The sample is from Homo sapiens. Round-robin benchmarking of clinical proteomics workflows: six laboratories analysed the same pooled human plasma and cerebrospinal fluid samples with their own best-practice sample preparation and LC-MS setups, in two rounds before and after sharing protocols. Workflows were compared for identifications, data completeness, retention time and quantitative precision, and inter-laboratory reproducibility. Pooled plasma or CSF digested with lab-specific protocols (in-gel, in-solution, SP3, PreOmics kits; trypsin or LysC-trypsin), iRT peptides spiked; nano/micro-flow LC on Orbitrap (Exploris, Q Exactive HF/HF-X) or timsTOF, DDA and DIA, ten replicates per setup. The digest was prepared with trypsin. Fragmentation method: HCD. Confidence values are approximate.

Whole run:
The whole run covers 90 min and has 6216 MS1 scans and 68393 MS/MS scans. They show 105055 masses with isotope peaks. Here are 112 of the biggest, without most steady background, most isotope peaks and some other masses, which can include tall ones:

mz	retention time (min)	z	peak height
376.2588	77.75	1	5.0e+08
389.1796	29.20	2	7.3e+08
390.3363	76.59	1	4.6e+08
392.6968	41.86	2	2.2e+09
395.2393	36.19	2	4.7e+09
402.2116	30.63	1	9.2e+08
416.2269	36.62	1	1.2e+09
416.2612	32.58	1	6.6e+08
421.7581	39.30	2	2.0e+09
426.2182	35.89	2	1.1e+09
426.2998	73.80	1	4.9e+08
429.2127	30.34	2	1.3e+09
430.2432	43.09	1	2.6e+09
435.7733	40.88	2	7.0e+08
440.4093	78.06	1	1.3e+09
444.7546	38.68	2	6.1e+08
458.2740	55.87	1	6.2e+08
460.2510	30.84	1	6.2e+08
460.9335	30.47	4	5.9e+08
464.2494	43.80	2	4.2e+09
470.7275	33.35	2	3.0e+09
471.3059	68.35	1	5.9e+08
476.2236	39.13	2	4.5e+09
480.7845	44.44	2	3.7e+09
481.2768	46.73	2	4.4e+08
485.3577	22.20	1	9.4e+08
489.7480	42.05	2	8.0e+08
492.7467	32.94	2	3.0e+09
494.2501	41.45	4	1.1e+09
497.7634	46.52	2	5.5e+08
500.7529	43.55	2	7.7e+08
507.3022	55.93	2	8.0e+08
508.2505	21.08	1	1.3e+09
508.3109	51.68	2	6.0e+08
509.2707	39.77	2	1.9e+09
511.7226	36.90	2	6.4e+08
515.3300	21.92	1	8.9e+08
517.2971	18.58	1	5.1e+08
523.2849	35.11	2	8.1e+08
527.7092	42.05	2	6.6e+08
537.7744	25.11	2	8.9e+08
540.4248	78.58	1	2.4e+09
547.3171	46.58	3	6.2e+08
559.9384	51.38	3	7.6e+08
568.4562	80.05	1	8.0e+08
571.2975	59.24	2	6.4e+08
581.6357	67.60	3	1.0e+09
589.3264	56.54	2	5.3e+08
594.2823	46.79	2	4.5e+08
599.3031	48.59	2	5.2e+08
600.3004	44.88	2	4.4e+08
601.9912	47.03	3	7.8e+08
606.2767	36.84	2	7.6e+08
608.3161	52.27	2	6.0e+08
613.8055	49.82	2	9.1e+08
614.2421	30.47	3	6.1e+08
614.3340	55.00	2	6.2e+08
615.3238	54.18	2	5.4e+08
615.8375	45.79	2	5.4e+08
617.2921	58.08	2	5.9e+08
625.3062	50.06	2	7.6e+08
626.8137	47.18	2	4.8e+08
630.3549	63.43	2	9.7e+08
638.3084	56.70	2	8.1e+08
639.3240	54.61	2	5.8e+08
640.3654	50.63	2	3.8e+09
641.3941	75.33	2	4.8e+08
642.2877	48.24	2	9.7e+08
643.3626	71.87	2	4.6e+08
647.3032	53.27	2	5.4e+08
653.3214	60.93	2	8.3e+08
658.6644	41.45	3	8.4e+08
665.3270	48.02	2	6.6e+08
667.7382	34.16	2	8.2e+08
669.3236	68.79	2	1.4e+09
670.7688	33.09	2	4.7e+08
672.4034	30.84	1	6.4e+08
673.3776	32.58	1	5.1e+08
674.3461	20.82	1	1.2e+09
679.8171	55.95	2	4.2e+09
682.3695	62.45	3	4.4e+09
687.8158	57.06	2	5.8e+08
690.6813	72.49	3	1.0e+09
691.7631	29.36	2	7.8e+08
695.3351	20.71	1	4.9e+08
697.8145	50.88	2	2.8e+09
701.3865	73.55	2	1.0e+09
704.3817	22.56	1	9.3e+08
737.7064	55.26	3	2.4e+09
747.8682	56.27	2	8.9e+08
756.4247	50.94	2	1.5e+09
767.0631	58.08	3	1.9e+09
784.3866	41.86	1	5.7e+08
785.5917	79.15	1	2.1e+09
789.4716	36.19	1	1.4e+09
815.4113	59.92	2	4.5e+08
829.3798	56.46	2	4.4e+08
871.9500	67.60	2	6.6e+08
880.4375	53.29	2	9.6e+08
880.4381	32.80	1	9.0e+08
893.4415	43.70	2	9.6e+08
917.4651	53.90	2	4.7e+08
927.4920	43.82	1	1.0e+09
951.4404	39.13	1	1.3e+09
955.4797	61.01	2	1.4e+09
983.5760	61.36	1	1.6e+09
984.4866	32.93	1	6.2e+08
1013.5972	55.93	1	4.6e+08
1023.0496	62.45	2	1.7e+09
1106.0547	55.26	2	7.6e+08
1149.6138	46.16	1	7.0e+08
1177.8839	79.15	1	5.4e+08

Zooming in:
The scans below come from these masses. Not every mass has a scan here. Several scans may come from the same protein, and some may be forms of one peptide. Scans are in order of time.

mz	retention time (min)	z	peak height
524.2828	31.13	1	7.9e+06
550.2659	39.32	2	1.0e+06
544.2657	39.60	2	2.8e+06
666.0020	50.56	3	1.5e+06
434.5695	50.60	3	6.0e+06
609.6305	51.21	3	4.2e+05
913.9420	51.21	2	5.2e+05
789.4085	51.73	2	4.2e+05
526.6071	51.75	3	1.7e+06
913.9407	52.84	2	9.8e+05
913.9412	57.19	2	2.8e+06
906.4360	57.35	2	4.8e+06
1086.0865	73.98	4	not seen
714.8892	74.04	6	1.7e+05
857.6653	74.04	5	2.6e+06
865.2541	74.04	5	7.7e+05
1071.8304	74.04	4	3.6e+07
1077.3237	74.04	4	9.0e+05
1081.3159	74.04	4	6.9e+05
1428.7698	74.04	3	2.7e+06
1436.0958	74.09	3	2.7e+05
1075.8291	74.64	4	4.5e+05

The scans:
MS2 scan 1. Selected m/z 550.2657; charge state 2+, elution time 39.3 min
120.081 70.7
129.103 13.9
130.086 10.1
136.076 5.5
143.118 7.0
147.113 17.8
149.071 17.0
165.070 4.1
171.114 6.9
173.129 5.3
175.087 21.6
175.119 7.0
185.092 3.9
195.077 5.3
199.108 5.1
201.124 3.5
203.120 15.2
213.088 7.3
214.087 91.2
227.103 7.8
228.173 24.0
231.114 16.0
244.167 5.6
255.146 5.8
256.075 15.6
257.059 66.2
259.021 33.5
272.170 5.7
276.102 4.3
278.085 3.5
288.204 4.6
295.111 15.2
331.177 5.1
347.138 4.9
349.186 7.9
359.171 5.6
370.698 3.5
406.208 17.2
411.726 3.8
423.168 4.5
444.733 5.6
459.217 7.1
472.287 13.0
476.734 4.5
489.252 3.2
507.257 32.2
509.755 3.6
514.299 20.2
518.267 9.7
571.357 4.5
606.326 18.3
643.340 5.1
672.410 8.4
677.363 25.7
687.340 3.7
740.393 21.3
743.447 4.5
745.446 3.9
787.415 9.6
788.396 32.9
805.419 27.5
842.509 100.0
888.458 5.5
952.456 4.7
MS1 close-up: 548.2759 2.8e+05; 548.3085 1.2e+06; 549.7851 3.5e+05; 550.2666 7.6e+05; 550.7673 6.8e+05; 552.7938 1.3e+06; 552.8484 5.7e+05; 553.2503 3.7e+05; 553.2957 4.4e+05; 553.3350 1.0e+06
Candidate: FM(ox)QAVTGW(ox)K
Estimated probability: 90%
From: Angiotensinogen (AGT, P01019)
Peak assignments: y1 147.113, y2 349.186, y3 406.208, y4 507.257, y5 606.326, y6 677.363, y7 805.419, y8 952.456, y8++ 476.734, b2 295.111, b3 423.168, y1-H2O 129.103, y1-NH3 130.086, y2-H2O 331.177, y7-H2O 787.415, y7-NH3 788.396, y8-CH4SO 888.458, y8-CH4SO++ 444.733, b2-CH4SO 231.114, b3-CH4SO 359.171, precursor-CH4SO++ 518.267, M(ox)QA internal 347.138, imm(F) 120.081

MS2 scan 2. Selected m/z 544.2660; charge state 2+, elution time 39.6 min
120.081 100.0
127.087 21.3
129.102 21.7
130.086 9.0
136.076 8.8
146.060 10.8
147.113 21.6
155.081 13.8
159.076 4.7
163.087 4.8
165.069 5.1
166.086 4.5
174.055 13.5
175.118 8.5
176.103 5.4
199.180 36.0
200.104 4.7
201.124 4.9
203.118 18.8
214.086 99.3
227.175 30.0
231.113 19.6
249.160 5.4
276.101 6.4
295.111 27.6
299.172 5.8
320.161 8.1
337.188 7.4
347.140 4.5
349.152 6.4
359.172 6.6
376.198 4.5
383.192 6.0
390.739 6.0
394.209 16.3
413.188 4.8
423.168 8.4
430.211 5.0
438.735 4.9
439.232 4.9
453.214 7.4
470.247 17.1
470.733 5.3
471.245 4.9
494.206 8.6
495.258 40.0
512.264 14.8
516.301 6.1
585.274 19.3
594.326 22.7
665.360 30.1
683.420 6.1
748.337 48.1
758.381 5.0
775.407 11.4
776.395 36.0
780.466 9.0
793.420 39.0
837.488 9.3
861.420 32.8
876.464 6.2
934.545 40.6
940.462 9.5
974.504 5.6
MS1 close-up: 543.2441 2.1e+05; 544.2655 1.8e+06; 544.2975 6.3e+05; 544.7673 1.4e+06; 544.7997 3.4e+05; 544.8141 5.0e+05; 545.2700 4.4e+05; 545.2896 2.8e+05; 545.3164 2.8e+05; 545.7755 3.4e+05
Compared with scan 1, this peptide measures about 12.00 Da lighter. Shared peaks include that scan's b2, b3 and y1. Shifted by that mass: scan 1's y2 to 337.188, y3 to 394.209, y4 to 495.258, y5 to 594.326, y6 to 665.360.
Candidate: FM(ox)QAVTGW(kyn)K
Estimated probability: 90%
From: Angiotensinogen (AGT, P01019)
Peak assignments: y1 147.113, y2 337.188, y3 394.209, y4 495.258, y5 594.326, y6 665.360, y7 793.420, y8 940.462, y8++ 470.733, b2 295.111, b3 423.168, b4 494.206, y1-H2O 129.102, y1-NH3 130.086, y2-NH3 320.161, y3-H2O 376.198, y7-H2O 775.407, y7-NH3 776.395, y8-CH4SO++ 438.735, b2-CH4SO 231.113, b3-CH4SO 359.172, b4-CH4SO 430.211, precursor-CH4SO++ 512.264, QAV internal 299.172, M(ox)QA internal 347.140, TGW(kyn) internal 349.152, imm(F) 120.081

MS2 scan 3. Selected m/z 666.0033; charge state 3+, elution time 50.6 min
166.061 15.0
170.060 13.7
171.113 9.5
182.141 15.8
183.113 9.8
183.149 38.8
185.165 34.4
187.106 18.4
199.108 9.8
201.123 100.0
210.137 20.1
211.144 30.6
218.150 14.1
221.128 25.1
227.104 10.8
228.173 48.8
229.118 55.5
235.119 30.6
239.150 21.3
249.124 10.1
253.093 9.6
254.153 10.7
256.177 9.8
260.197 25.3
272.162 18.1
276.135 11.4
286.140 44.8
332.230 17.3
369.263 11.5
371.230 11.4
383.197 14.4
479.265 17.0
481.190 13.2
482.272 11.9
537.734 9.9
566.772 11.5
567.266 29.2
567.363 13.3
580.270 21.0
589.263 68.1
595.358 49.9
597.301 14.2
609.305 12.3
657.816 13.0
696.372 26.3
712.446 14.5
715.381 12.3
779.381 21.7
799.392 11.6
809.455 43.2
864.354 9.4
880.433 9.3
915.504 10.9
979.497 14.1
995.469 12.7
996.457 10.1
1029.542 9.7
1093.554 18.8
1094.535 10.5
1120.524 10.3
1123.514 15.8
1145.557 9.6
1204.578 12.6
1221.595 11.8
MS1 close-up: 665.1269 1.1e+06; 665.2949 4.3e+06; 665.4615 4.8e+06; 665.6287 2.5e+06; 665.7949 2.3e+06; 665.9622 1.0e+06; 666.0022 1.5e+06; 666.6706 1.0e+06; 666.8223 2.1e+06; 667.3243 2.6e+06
Candidate: VEGLTFQQNSLNWM(ox)K(cam)K
Estimated probability: 45%
Other contenders: VEGLTFQQNSLNWM(ox)KK(cam) (25%)
Positional isomers that this scan does not fully resolve.
From: Angiotensinogen (AGT, P01019), if the peptide is right
Peak assignments, assuming the first: y2 332.230, y3 479.265, y5 779.381, y7 979.497, y8 1093.554, y9 1221.595, y12++ 799.392, b2 229.118, b3 286.140, y7-CH4SO 915.504, y8-CH4SO 1029.542, y9-NH3 1204.578, a2 201.123, GLT internal 272.162

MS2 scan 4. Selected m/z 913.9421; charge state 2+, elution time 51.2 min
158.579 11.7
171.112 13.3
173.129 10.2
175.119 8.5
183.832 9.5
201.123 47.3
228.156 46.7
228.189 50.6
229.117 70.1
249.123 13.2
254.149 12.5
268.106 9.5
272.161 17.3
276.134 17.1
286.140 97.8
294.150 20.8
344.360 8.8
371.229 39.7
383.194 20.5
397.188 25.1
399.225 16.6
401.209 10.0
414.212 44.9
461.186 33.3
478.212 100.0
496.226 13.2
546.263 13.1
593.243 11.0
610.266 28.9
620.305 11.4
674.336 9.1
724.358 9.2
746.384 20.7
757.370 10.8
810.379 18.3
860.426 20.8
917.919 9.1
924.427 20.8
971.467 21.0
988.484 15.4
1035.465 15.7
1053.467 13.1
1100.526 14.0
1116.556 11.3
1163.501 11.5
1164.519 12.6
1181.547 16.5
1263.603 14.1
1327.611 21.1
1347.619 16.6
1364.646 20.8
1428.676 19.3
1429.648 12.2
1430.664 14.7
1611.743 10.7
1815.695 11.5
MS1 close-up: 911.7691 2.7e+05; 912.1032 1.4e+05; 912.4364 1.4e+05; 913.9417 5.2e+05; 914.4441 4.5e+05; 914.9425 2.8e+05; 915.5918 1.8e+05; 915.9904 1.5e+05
Candidate: VEGLTFQQNSLNW(ox)M(ox)K
Estimated probability: 90%
From: Angiotensinogen (AGT, P01019)
Peak assignments: y2 294.150, y3 496.226, y4 610.266, y6 810.379, y7 924.427, y10 1327.611, y11 1428.676, b2 229.117, b3 286.140, b4 399.225, y3-H2O 478.212, y4-NH3 593.243, y6-CH4SO 746.384, y7-CH4SO 860.426, y8-CH4SO 988.484, y8-NH3 1035.465, y9-NH3 1163.501, a2 201.123, a4 371.229, GLT-H2O internal 254.149, GLT internal 272.161

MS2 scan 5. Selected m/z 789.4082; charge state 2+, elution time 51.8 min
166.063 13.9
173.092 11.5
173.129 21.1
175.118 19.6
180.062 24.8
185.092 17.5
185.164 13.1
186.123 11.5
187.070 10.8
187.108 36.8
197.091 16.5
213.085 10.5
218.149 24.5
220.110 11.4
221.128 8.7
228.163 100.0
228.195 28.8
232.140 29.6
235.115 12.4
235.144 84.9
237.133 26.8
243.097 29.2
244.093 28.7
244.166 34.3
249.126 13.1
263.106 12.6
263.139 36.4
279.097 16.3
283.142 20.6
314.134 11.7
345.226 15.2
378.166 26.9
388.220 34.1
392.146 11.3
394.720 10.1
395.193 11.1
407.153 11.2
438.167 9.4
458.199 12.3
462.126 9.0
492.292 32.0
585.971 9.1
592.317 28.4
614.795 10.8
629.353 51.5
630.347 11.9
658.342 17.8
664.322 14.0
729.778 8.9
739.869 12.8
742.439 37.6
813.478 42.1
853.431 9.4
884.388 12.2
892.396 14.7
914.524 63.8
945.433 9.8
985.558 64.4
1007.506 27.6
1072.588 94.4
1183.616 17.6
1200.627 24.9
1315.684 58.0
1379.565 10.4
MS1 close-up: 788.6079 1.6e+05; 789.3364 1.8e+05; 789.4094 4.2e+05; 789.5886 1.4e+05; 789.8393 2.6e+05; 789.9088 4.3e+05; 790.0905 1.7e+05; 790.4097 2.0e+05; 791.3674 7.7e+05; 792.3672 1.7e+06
Candidate: VYDQSATALHFLGR
Estimated probability: 99%
From: Angiotensinogen (AGT, P01019)
Peak assignments: y1 175.118, y2 232.140, y3 345.226, y4 492.292, y5 629.353, y6 742.439, y7 813.478, y8 914.524, y9 985.558, y10 1072.588, y11 1200.627, y12 1315.684, y12++ 658.342, y13++ 739.869, b2 263.139, b3 378.166, y11-NH3 1183.616, y11-NH3++ 592.317, a2 235.144, AT internal 173.092, DQ internal 244.093, YD internal 279.097, YDQ internal 407.153

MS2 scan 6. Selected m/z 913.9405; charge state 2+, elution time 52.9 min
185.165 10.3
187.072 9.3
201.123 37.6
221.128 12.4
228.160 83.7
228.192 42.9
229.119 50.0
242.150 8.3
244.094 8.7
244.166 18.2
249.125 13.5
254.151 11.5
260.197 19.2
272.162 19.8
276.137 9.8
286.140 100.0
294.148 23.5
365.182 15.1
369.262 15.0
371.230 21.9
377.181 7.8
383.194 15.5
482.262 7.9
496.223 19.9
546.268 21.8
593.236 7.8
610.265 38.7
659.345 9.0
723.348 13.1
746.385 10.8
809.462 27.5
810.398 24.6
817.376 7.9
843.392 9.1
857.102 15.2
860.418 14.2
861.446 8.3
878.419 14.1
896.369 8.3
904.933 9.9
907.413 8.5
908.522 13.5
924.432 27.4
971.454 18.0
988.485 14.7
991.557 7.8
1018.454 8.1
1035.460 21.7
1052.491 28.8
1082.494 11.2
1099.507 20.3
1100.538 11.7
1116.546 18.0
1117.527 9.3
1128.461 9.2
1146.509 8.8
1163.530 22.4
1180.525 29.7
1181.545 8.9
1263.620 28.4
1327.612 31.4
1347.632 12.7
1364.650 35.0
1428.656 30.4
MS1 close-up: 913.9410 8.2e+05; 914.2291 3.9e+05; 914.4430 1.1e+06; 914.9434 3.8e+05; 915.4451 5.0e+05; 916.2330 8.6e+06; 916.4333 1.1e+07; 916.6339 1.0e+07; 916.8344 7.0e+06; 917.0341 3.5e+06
Same precursor as scan 4, but 2 min later. Shared peaks include scan 4's b2, b3, y2, y3, y4, y7, y10 and y11.
Candidate: VEGLTFQQNSLNW(ox)M(ox)K
Estimated probability: 75%
From: Angiotensinogen (AGT, P01019), if the peptide is right
Peak assignments: y2 294.148, y3 496.223, y4 610.265, y5 723.348, y7 924.432, y8 1052.491, y9 1180.525, y10 1327.612, y11 1428.656, b2 229.119, b3 286.140, y2-H2O 276.137, y4-CH4SO 546.268, y4-NH3 593.236, y6-CH4SO 746.385, y7-NH3 907.413, y8-CH4SO 988.485, y8-NH3 1035.460, y9-CH4SO 1116.546, y9-NH3 1163.530, y10-CH4SO 1263.620, b5-H2O 482.262, a2 201.123, precursor-H2O++ 904.933, EG internal 187.072, TF-CO internal 221.128, TF internal 249.125, GLT-H2O internal 254.151, GLT internal 272.162, TFQ internal 377.181

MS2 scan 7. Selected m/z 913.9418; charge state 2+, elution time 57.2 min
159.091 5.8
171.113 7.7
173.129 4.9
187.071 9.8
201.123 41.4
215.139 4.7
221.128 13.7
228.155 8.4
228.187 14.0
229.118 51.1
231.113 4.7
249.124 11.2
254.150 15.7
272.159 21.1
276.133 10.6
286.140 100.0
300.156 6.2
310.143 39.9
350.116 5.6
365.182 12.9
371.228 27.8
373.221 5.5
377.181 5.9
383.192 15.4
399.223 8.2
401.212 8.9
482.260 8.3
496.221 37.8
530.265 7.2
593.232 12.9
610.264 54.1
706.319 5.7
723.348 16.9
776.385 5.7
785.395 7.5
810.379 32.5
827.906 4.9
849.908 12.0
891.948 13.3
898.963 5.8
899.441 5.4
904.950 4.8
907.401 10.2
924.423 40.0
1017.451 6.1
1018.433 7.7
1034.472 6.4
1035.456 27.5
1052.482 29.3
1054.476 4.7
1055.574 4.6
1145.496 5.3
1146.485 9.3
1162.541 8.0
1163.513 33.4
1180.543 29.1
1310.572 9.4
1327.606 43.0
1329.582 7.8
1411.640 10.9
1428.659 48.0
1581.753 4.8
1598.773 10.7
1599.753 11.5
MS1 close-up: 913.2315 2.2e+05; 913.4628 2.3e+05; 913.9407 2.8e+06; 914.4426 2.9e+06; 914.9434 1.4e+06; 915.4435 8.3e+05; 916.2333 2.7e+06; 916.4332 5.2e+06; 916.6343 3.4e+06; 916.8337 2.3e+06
The same precursor as scan 4, but 6 min later. A modification may sit on another residue here, which would move the fragments between the two sites. Shared peaks include that scan's b3, b4, y3, y4, y6, y7, y10 and y11.
Candidate: VEGLTFQQNSLNWM(diox)K
Estimated probability: 85%
From: Angiotensinogen (AGT, P01019)
Peak assignments: y2 310.143, y3 496.221, y4 610.264, y5 723.348, y6 810.379, y7 924.423, y8 1052.482, y9 1180.543, y10 1327.606, y11 1428.659, y13 1598.773, b2 229.118, b3 286.140, b4 399.223, y4-NH3 593.232, y5-NH3 706.319, y7-NH3 907.401, y8-H2O 1034.472, y8-NH3 1035.456, y9-NH3 1163.513, y10-NH3 1310.572, y11-NH3 1411.640, b5-H2O 482.260, a2 201.123, a4 371.228, GL internal 171.113, EG internal 187.071, LT internal 215.139, TF-CO internal 221.128, TF-H2O internal 231.113, TF internal 249.124, GLT-H2O internal 254.150, GLT internal 272.159, FQ internal 276.133, EGL internal 300.156, WM(diox) internal 350.116, TFQ internal 377.181, imm(W) 159.091

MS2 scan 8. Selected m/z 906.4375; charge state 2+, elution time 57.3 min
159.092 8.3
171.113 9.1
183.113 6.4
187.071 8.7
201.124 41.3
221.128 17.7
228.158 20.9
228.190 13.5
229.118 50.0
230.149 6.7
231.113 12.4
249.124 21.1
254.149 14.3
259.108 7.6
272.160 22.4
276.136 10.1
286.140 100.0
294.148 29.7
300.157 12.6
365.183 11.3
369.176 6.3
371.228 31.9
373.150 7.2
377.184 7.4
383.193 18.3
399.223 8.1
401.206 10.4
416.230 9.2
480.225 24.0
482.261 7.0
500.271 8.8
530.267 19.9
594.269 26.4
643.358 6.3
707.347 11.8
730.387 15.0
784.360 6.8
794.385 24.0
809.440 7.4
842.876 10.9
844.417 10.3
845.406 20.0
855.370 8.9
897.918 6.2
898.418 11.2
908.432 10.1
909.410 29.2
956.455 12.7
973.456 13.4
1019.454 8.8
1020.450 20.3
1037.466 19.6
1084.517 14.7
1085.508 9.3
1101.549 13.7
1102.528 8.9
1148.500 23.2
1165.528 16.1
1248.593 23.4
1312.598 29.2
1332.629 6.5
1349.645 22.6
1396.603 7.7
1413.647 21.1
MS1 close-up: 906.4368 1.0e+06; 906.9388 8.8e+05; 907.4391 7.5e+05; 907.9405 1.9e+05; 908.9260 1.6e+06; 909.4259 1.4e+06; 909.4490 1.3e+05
Compared with scan 4, the neutral mass is about 15.01 Da lighter. Shared peaks include scan 4's b2, b3, b4 and y2. Moved by the same mass: scan 4's y7 to 909.410, y10 to 1312.598, y11 to 1413.647.
Candidate: VEGLTFQQN(deam)SLNWM(ox)K
Estimated probability: 95%
Other contenders: VEGLTFQQ(deam)NSLNWM(ox)K (5%)
Positional isomers that this scan does not fully resolve.
From: Angiotensinogen (AGT, P01019)
Peak assignments, assuming the first: y2 294.148, y3 480.225, y4 594.269, y5 707.347, y6 794.385, y7 909.410, y8 1037.466, y9 1165.528, y10 1312.598, y11 1413.647, b2 229.118, b3 286.140, b4 399.223, b5 500.271, b12 1332.629, y2-CH4SO 230.149, y2-H2O 276.136, y3-CH4SO 416.230, y4-CH4SO 530.267, y5-CH4SO 643.358, y6-CH4SO 730.387, y8-H2O 1019.454, y8-NH3 1020.450, y9-NH3 1148.500, y10-CH4SO 1248.593, y11-CH4SO 1349.645, y11-NH3 1396.603, b5-H2O 482.261, a2 201.124, a4 371.228, precursor-NH3++ 897.918, GL internal 171.113, EG internal 187.071, TF-CO internal 221.128, TF-H2O internal 231.113, TF internal 249.124, GLT-H2O internal 254.149, GLT internal 272.160, EGL internal 300.157, TFQ internal 377.184, imm(W) 159.092, precursor-NH3++ isotope 898.418

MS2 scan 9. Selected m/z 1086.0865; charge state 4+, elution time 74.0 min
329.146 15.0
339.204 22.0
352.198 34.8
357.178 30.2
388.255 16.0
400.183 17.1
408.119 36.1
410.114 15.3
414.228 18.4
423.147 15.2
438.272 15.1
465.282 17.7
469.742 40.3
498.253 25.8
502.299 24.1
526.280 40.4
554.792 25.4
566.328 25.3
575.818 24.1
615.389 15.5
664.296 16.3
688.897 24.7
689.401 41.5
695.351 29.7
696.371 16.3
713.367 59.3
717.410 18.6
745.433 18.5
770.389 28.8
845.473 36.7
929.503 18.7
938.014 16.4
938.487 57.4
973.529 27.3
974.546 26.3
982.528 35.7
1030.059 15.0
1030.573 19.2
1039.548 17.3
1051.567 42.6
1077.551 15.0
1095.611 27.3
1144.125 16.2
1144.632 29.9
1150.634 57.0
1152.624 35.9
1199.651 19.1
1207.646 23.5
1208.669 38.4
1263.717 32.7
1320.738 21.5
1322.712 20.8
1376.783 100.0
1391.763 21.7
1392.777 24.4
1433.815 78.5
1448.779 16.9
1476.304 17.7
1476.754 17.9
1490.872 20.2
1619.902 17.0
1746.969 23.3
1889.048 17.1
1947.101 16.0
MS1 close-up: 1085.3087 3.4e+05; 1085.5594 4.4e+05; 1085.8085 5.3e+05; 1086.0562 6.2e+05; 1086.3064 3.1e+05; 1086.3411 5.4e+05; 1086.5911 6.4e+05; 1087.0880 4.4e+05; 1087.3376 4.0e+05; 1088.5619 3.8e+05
Candidate: TIHLTM(ox)PQLVLQGSYDLQDLLAQAE(cam)LPAILHTELNLQK
Estimated probability: 50%
Other contenders: TIHLTM(ox)PQLVLQGSYDLQDLLAQAELPAILH(cam)TELNLQK (20%)
Positional isomers that this scan does not fully resolve.
From: Angiotensinogen (AGT, P01019), if the peptide is right
Peak assignments, assuming the first: y3 388.255, y4 502.299, y5 615.389, y7 845.473, y8 982.528, y9 1095.611, y12 1376.783, y12++ 688.897, y13++ 745.433, y15 1746.969, y16++ 938.014, y17++ 973.529, y20++ 1144.125, b3 352.198, b4 465.282, b5 566.328, b6 713.367, b8 938.487, b8++ 469.742, b9 1051.567, b9++ 526.280, b10 1150.634, b10++ 575.818, b11 1263.717, b12 1391.763, b13 1448.779, y7-H2O++ 414.228, y16-NH3++ 929.503, y21-NH3++ 1199.651, b6-H2O 695.351, PQL internal 339.204, DLQ internal 357.178, GSYD internal 423.147, PQLV internal 438.272, y12++ isotope 689.401, y20++ isotope 1144.632, b12 isotope 1392.777

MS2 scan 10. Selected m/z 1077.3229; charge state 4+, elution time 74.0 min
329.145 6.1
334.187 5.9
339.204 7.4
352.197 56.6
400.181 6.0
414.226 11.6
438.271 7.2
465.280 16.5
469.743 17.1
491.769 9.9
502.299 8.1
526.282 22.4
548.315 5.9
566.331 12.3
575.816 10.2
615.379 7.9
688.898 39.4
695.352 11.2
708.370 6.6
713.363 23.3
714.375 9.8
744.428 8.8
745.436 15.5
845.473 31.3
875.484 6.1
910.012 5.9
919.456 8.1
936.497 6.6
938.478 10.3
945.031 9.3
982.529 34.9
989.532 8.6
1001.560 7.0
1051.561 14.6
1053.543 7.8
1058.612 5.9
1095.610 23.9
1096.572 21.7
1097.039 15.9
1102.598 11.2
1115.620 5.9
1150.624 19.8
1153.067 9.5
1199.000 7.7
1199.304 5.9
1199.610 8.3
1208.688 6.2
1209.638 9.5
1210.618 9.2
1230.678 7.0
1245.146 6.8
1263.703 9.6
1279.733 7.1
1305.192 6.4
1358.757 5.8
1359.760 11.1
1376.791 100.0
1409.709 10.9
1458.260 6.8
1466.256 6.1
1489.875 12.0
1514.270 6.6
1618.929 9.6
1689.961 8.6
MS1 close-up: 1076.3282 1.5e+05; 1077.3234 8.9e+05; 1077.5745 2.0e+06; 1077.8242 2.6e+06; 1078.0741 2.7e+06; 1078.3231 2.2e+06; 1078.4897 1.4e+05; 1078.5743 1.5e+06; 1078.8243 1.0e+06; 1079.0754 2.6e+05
Candidate: TIHLTM(ox)PQLVLQGSYDLQDLLAQAELPAILHTELNLQK + a sodium ion in place of a proton (+21.982 Da) (site open)
Estimated probability: 90%
From: Angiotensinogen (AGT, P01019)
Peak assignments: y4 502.299, y5 615.379, y6 744.428, y7 845.473, y8 982.529, y8++ 491.769, y9 1095.610, y9++ 548.315, y10 1208.688, y11 1279.733, y12 1376.791, y12++ 688.898, y13 1489.875, y13++ 745.436, y14 1618.929, y15 1689.961, y17++ 945.031, y18++ 1001.560, y20++ 1115.620, y26++ 1458.260, y35++++ 989.532, b3 352.197, b4 465.280, b5 566.331, b6 713.363, b8 938.478, b8++ 469.743, b9 1051.561, b9++ 526.282, b10 1150.624, b10++ 575.816, b11 1263.703, b20++ 1153.067, b21++ 1209.638, b22++ 1245.146, b27++ 1514.270, y12-H2O 1358.757, y12-NH3 1359.760, y17-NH3++ 936.497, b3-H2O 334.187, b6-H2O 695.352, QAE internal 329.145, PQL internal 339.204, AQAE internal 400.181, PQLV internal 438.271

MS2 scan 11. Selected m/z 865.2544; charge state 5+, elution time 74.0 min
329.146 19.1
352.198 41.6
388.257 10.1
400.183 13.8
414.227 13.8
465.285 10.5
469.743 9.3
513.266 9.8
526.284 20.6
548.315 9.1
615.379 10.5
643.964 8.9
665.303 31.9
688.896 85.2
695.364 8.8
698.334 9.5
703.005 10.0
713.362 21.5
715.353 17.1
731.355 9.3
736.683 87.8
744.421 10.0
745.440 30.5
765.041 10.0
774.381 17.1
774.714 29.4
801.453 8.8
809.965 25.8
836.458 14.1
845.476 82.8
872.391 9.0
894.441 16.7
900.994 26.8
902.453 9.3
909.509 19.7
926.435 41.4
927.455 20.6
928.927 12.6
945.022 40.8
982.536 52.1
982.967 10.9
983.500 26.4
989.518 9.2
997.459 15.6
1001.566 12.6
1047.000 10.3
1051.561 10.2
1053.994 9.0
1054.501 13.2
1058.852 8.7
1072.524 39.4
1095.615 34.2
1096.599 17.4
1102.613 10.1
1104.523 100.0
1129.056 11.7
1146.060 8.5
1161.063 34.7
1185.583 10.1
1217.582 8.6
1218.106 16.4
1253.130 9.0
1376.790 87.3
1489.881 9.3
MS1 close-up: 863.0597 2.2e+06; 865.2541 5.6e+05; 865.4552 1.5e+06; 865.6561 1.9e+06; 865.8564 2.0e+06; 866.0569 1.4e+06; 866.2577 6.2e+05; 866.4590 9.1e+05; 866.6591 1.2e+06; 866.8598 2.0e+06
Relative to scan 10, the neutral mass is about 15.97 Da heavier. Shared peaks include scan 10's y9, y9++, y12, y12++, y13, y13++, y17++ and y18++. Moved by the same mass, divided by the ion's charge: that scan's b20++ to 1161.063, b22++ to 1253.130.
Candidate: TIHLTM(ox)PQLVLQGSYDLQDLLAQAELPAILHTELNLQK, carrying a calcium ion in place of two protons (+37.947 Da) at an undetermined site
Estimated probability: 90%
From: Angiotensinogen (AGT, P01019)
Peak assignments: y3 388.257, y5 615.379, y6 744.421, y7 845.476, y8 982.536, y9 1095.615, y9++ 548.315, y12 1376.790, y12++ 688.896, y13 1489.881, y13++ 745.440, y14++ 809.965, y16++ 909.509, y17++ 945.022, y18++ 1001.566, b3 352.198, b4 465.285, b6 713.362, b8++ 469.743, b9 1051.561, b9++ 526.284, b16++ 926.435, b17++ 982.967, b18++ 1047.000, b19++ 1104.523, b20++ 1161.063, b21++ 1217.582, b22++ 1253.130, y7-H2O++ 414.227, y14-NH3++ 801.453, y16-NH3++ 900.994, b6-H2O 695.364, QAE internal 329.146, AQAE internal 400.183

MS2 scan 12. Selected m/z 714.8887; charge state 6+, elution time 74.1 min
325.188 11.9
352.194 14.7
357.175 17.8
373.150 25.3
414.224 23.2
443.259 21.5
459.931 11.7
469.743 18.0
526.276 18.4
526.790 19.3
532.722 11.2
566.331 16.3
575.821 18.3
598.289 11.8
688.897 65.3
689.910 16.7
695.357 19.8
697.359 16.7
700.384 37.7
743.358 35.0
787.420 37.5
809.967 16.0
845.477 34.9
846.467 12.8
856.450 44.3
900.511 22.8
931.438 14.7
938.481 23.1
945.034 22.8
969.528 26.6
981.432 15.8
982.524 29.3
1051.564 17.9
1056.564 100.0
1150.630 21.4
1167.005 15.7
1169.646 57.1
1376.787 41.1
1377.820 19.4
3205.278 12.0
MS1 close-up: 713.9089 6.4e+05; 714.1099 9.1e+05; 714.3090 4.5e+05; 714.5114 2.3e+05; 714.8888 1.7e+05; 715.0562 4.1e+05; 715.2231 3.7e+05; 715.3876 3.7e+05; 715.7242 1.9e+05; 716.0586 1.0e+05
Relative to scan 10, this peptide measures about 21.97 Da lighter. The peaks in common include scan 10's b9++, b10, b10++, y7, y8, y12, y12++ and y17++.
Candidate: TIHLTM(ox)PQLVLQGSYDLQDLLAQAELPAILHTELNLQK
Estimated probability: 90%
From: Angiotensinogen (AGT, P01019)
Peak assignments: y7 845.477, y8 982.524, y12 1376.787, y12++ 688.897, y14++ 809.967, y17++ 945.034, b3 352.194, b5 566.331, b8 938.481, b8++ 469.743, b9 1051.564, b9++ 526.276, b10 1150.630, b10++ 575.821, y16-H2O++ 900.511, b6-H2O 695.357, DLQ internal 357.175

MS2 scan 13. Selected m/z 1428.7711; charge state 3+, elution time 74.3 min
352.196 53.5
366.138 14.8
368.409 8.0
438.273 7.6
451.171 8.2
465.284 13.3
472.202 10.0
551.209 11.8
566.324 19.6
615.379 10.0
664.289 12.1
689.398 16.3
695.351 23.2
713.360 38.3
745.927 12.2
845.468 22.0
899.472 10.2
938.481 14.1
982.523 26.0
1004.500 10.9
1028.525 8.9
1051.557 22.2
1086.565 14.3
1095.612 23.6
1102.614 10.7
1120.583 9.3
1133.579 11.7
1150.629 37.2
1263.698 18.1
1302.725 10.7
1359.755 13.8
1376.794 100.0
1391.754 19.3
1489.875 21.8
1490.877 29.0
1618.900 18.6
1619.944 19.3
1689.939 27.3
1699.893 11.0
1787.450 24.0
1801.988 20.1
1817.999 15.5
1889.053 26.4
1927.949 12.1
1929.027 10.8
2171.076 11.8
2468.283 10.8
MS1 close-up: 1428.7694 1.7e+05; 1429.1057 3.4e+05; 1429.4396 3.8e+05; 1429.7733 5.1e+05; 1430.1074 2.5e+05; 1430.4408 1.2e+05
Same neutral mass as scan 12, at another charge and at about the same time. Shared peaks include that scan's b3, b5, b8, b9, b10, y7, y8 and y12.
Candidate: TIHLTM(ox)PQLVLQGSYDLQDLLAQAELPAILHTELNLQK
Estimated probability: 99%
From: Angiotensinogen (AGT, P01019)
Peak assignments: y5 615.379, y7 845.468, y8 982.523, y9 1095.612, y12 1376.794, y13 1489.875, y14 1618.900, y15 1689.939, y16 1817.999, y17 1889.053, b3 352.196, b4 465.284, b5 566.324, b6 713.360, b8 938.481, b9 1051.557, b10 1150.629, b11 1263.698, b12 1391.754, y12-NH3 1359.755, b6-H2O 695.351, b20-NH3++ 1133.579, DLQD internal 472.202, y13 isotope 1490.877

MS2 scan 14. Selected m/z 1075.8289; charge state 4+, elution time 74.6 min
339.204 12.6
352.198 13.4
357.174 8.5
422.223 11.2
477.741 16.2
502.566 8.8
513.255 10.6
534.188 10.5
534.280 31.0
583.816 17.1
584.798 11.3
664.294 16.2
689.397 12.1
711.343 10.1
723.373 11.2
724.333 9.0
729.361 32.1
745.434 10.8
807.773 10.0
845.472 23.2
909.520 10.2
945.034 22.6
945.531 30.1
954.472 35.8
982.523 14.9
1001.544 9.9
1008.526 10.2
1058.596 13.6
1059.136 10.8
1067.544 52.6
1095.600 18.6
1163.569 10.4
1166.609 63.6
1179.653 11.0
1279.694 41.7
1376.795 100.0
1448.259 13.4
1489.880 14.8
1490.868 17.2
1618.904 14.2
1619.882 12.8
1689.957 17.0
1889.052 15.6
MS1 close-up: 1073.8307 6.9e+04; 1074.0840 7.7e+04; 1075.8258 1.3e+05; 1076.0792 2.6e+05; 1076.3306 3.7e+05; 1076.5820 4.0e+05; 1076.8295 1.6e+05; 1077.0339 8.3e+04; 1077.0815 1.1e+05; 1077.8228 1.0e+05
Candidate: TIHLTM(diox)PQLVLQGSYDLQDLLAQAELPAILHTELNLQK
Estimated probability: 40%
From: Angiotensinogen (AGT, P01019), if the peptide is right
Peak assignments: y7 845.472, y8 982.523, y9 1095.600, y12 1376.795, y13 1489.880, y13++ 745.434, y14 1618.904, y15 1689.957, y16++ 909.520, y17 1889.052, y17++ 945.034, y21++ 1179.653, b3 352.198, b6 729.361, b8 954.472, b8++ 477.741, b9 1067.544, b9++ 534.280, b10 1166.609, b10++ 583.816, b11 1279.694, b6-H2O 711.343, PQL internal 339.204, DLQ internal 357.174, y17++ isotope 945.531

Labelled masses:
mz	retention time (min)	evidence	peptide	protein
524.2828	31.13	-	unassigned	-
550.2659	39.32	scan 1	FM(ox)QAVTGW(ox)K	AGT
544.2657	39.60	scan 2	FM(ox)QAVTGW(kyn)K	AGT
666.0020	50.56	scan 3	VEGLTFQQNSLNWM(ox)K(cam)K (only a guess)	AGT, if the peptide is right
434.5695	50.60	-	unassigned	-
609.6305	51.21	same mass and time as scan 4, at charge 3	VEGLTFQQNSLNW(ox)M(ox)K	AGT
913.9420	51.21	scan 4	VEGLTFQQNSLNW(ox)M(ox)K	AGT
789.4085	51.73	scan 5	VYDQSATALHFLGR	AGT
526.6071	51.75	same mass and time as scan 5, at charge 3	VYDQSATALHFLGR	AGT
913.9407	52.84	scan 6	VEGLTFQQNSLNW(ox)M(ox)K (uncertain)	AGT, if the peptide is right
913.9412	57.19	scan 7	VEGLTFQQNSLNWM(diox)K	AGT
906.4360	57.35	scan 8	VEGLTFQQN(deam)SLNWM(ox)K (site uncertain)	AGT
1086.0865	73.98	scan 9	TIHLTM(ox)PQLVLQGSYDLQDLLAQAE(cam)LPAILHTELNLQK (only a guess)	AGT, if the peptide is right
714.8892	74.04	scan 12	TIHLTM(ox)PQLVLQGSYDLQDLLAQAELPAILHTELNLQK	AGT
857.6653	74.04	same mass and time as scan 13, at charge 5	TIHLTM(ox)PQLVLQGSYDLQDLLAQAELPAILHTELNLQK	AGT
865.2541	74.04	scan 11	TIHLTM(ox)PQLVLQGSYDLQDLLAQAELPAILHTELNLQK + a calcium ion in place of two protons (+37.947 Da) (site open)	AGT
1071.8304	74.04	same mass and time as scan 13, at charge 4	TIHLTM(ox)PQLVLQGSYDLQDLLAQAELPAILHTELNLQK	AGT
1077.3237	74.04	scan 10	TIHLTM(ox)PQLVLQGSYDLQDLLAQAELPAILHTELNLQK plus a sodium ion in place of a proton (+21.982 Da), site not determined	AGT
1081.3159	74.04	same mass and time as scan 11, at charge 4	TIHLTM(ox)PQLVLQGSYDLQDLLAQAELPAILHTELNLQK and a calcium ion in place of two protons (+37.947 Da), position not fixed by the fragments	AGT
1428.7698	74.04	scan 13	TIHLTM(ox)PQLVLQGSYDLQDLLAQAELPAILHTELNLQK	AGT
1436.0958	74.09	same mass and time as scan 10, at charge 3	TIHLTM(ox)PQLVLQGSYDLQDLLAQAELPAILHTELNLQK with a sodium ion in place of a proton (+21.982 Da); the site is not settled	AGT
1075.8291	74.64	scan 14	TIHLTM(diox)PQLVLQGSYDLQDLLAQAELPAILHTELNLQK (only a guess)	AGT, if the peptide is right

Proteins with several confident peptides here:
- Scans 1, 2, 4, 5, 7, 8, 10, 11, 12 and 13: 4 peptides of Angiotensinogen (AGT, P01019). These scans cover residues 245-253, 347-361, 367-404 and 455-468 of its 476 residues. Scans 3, 6, 9 and 14 may belong here too.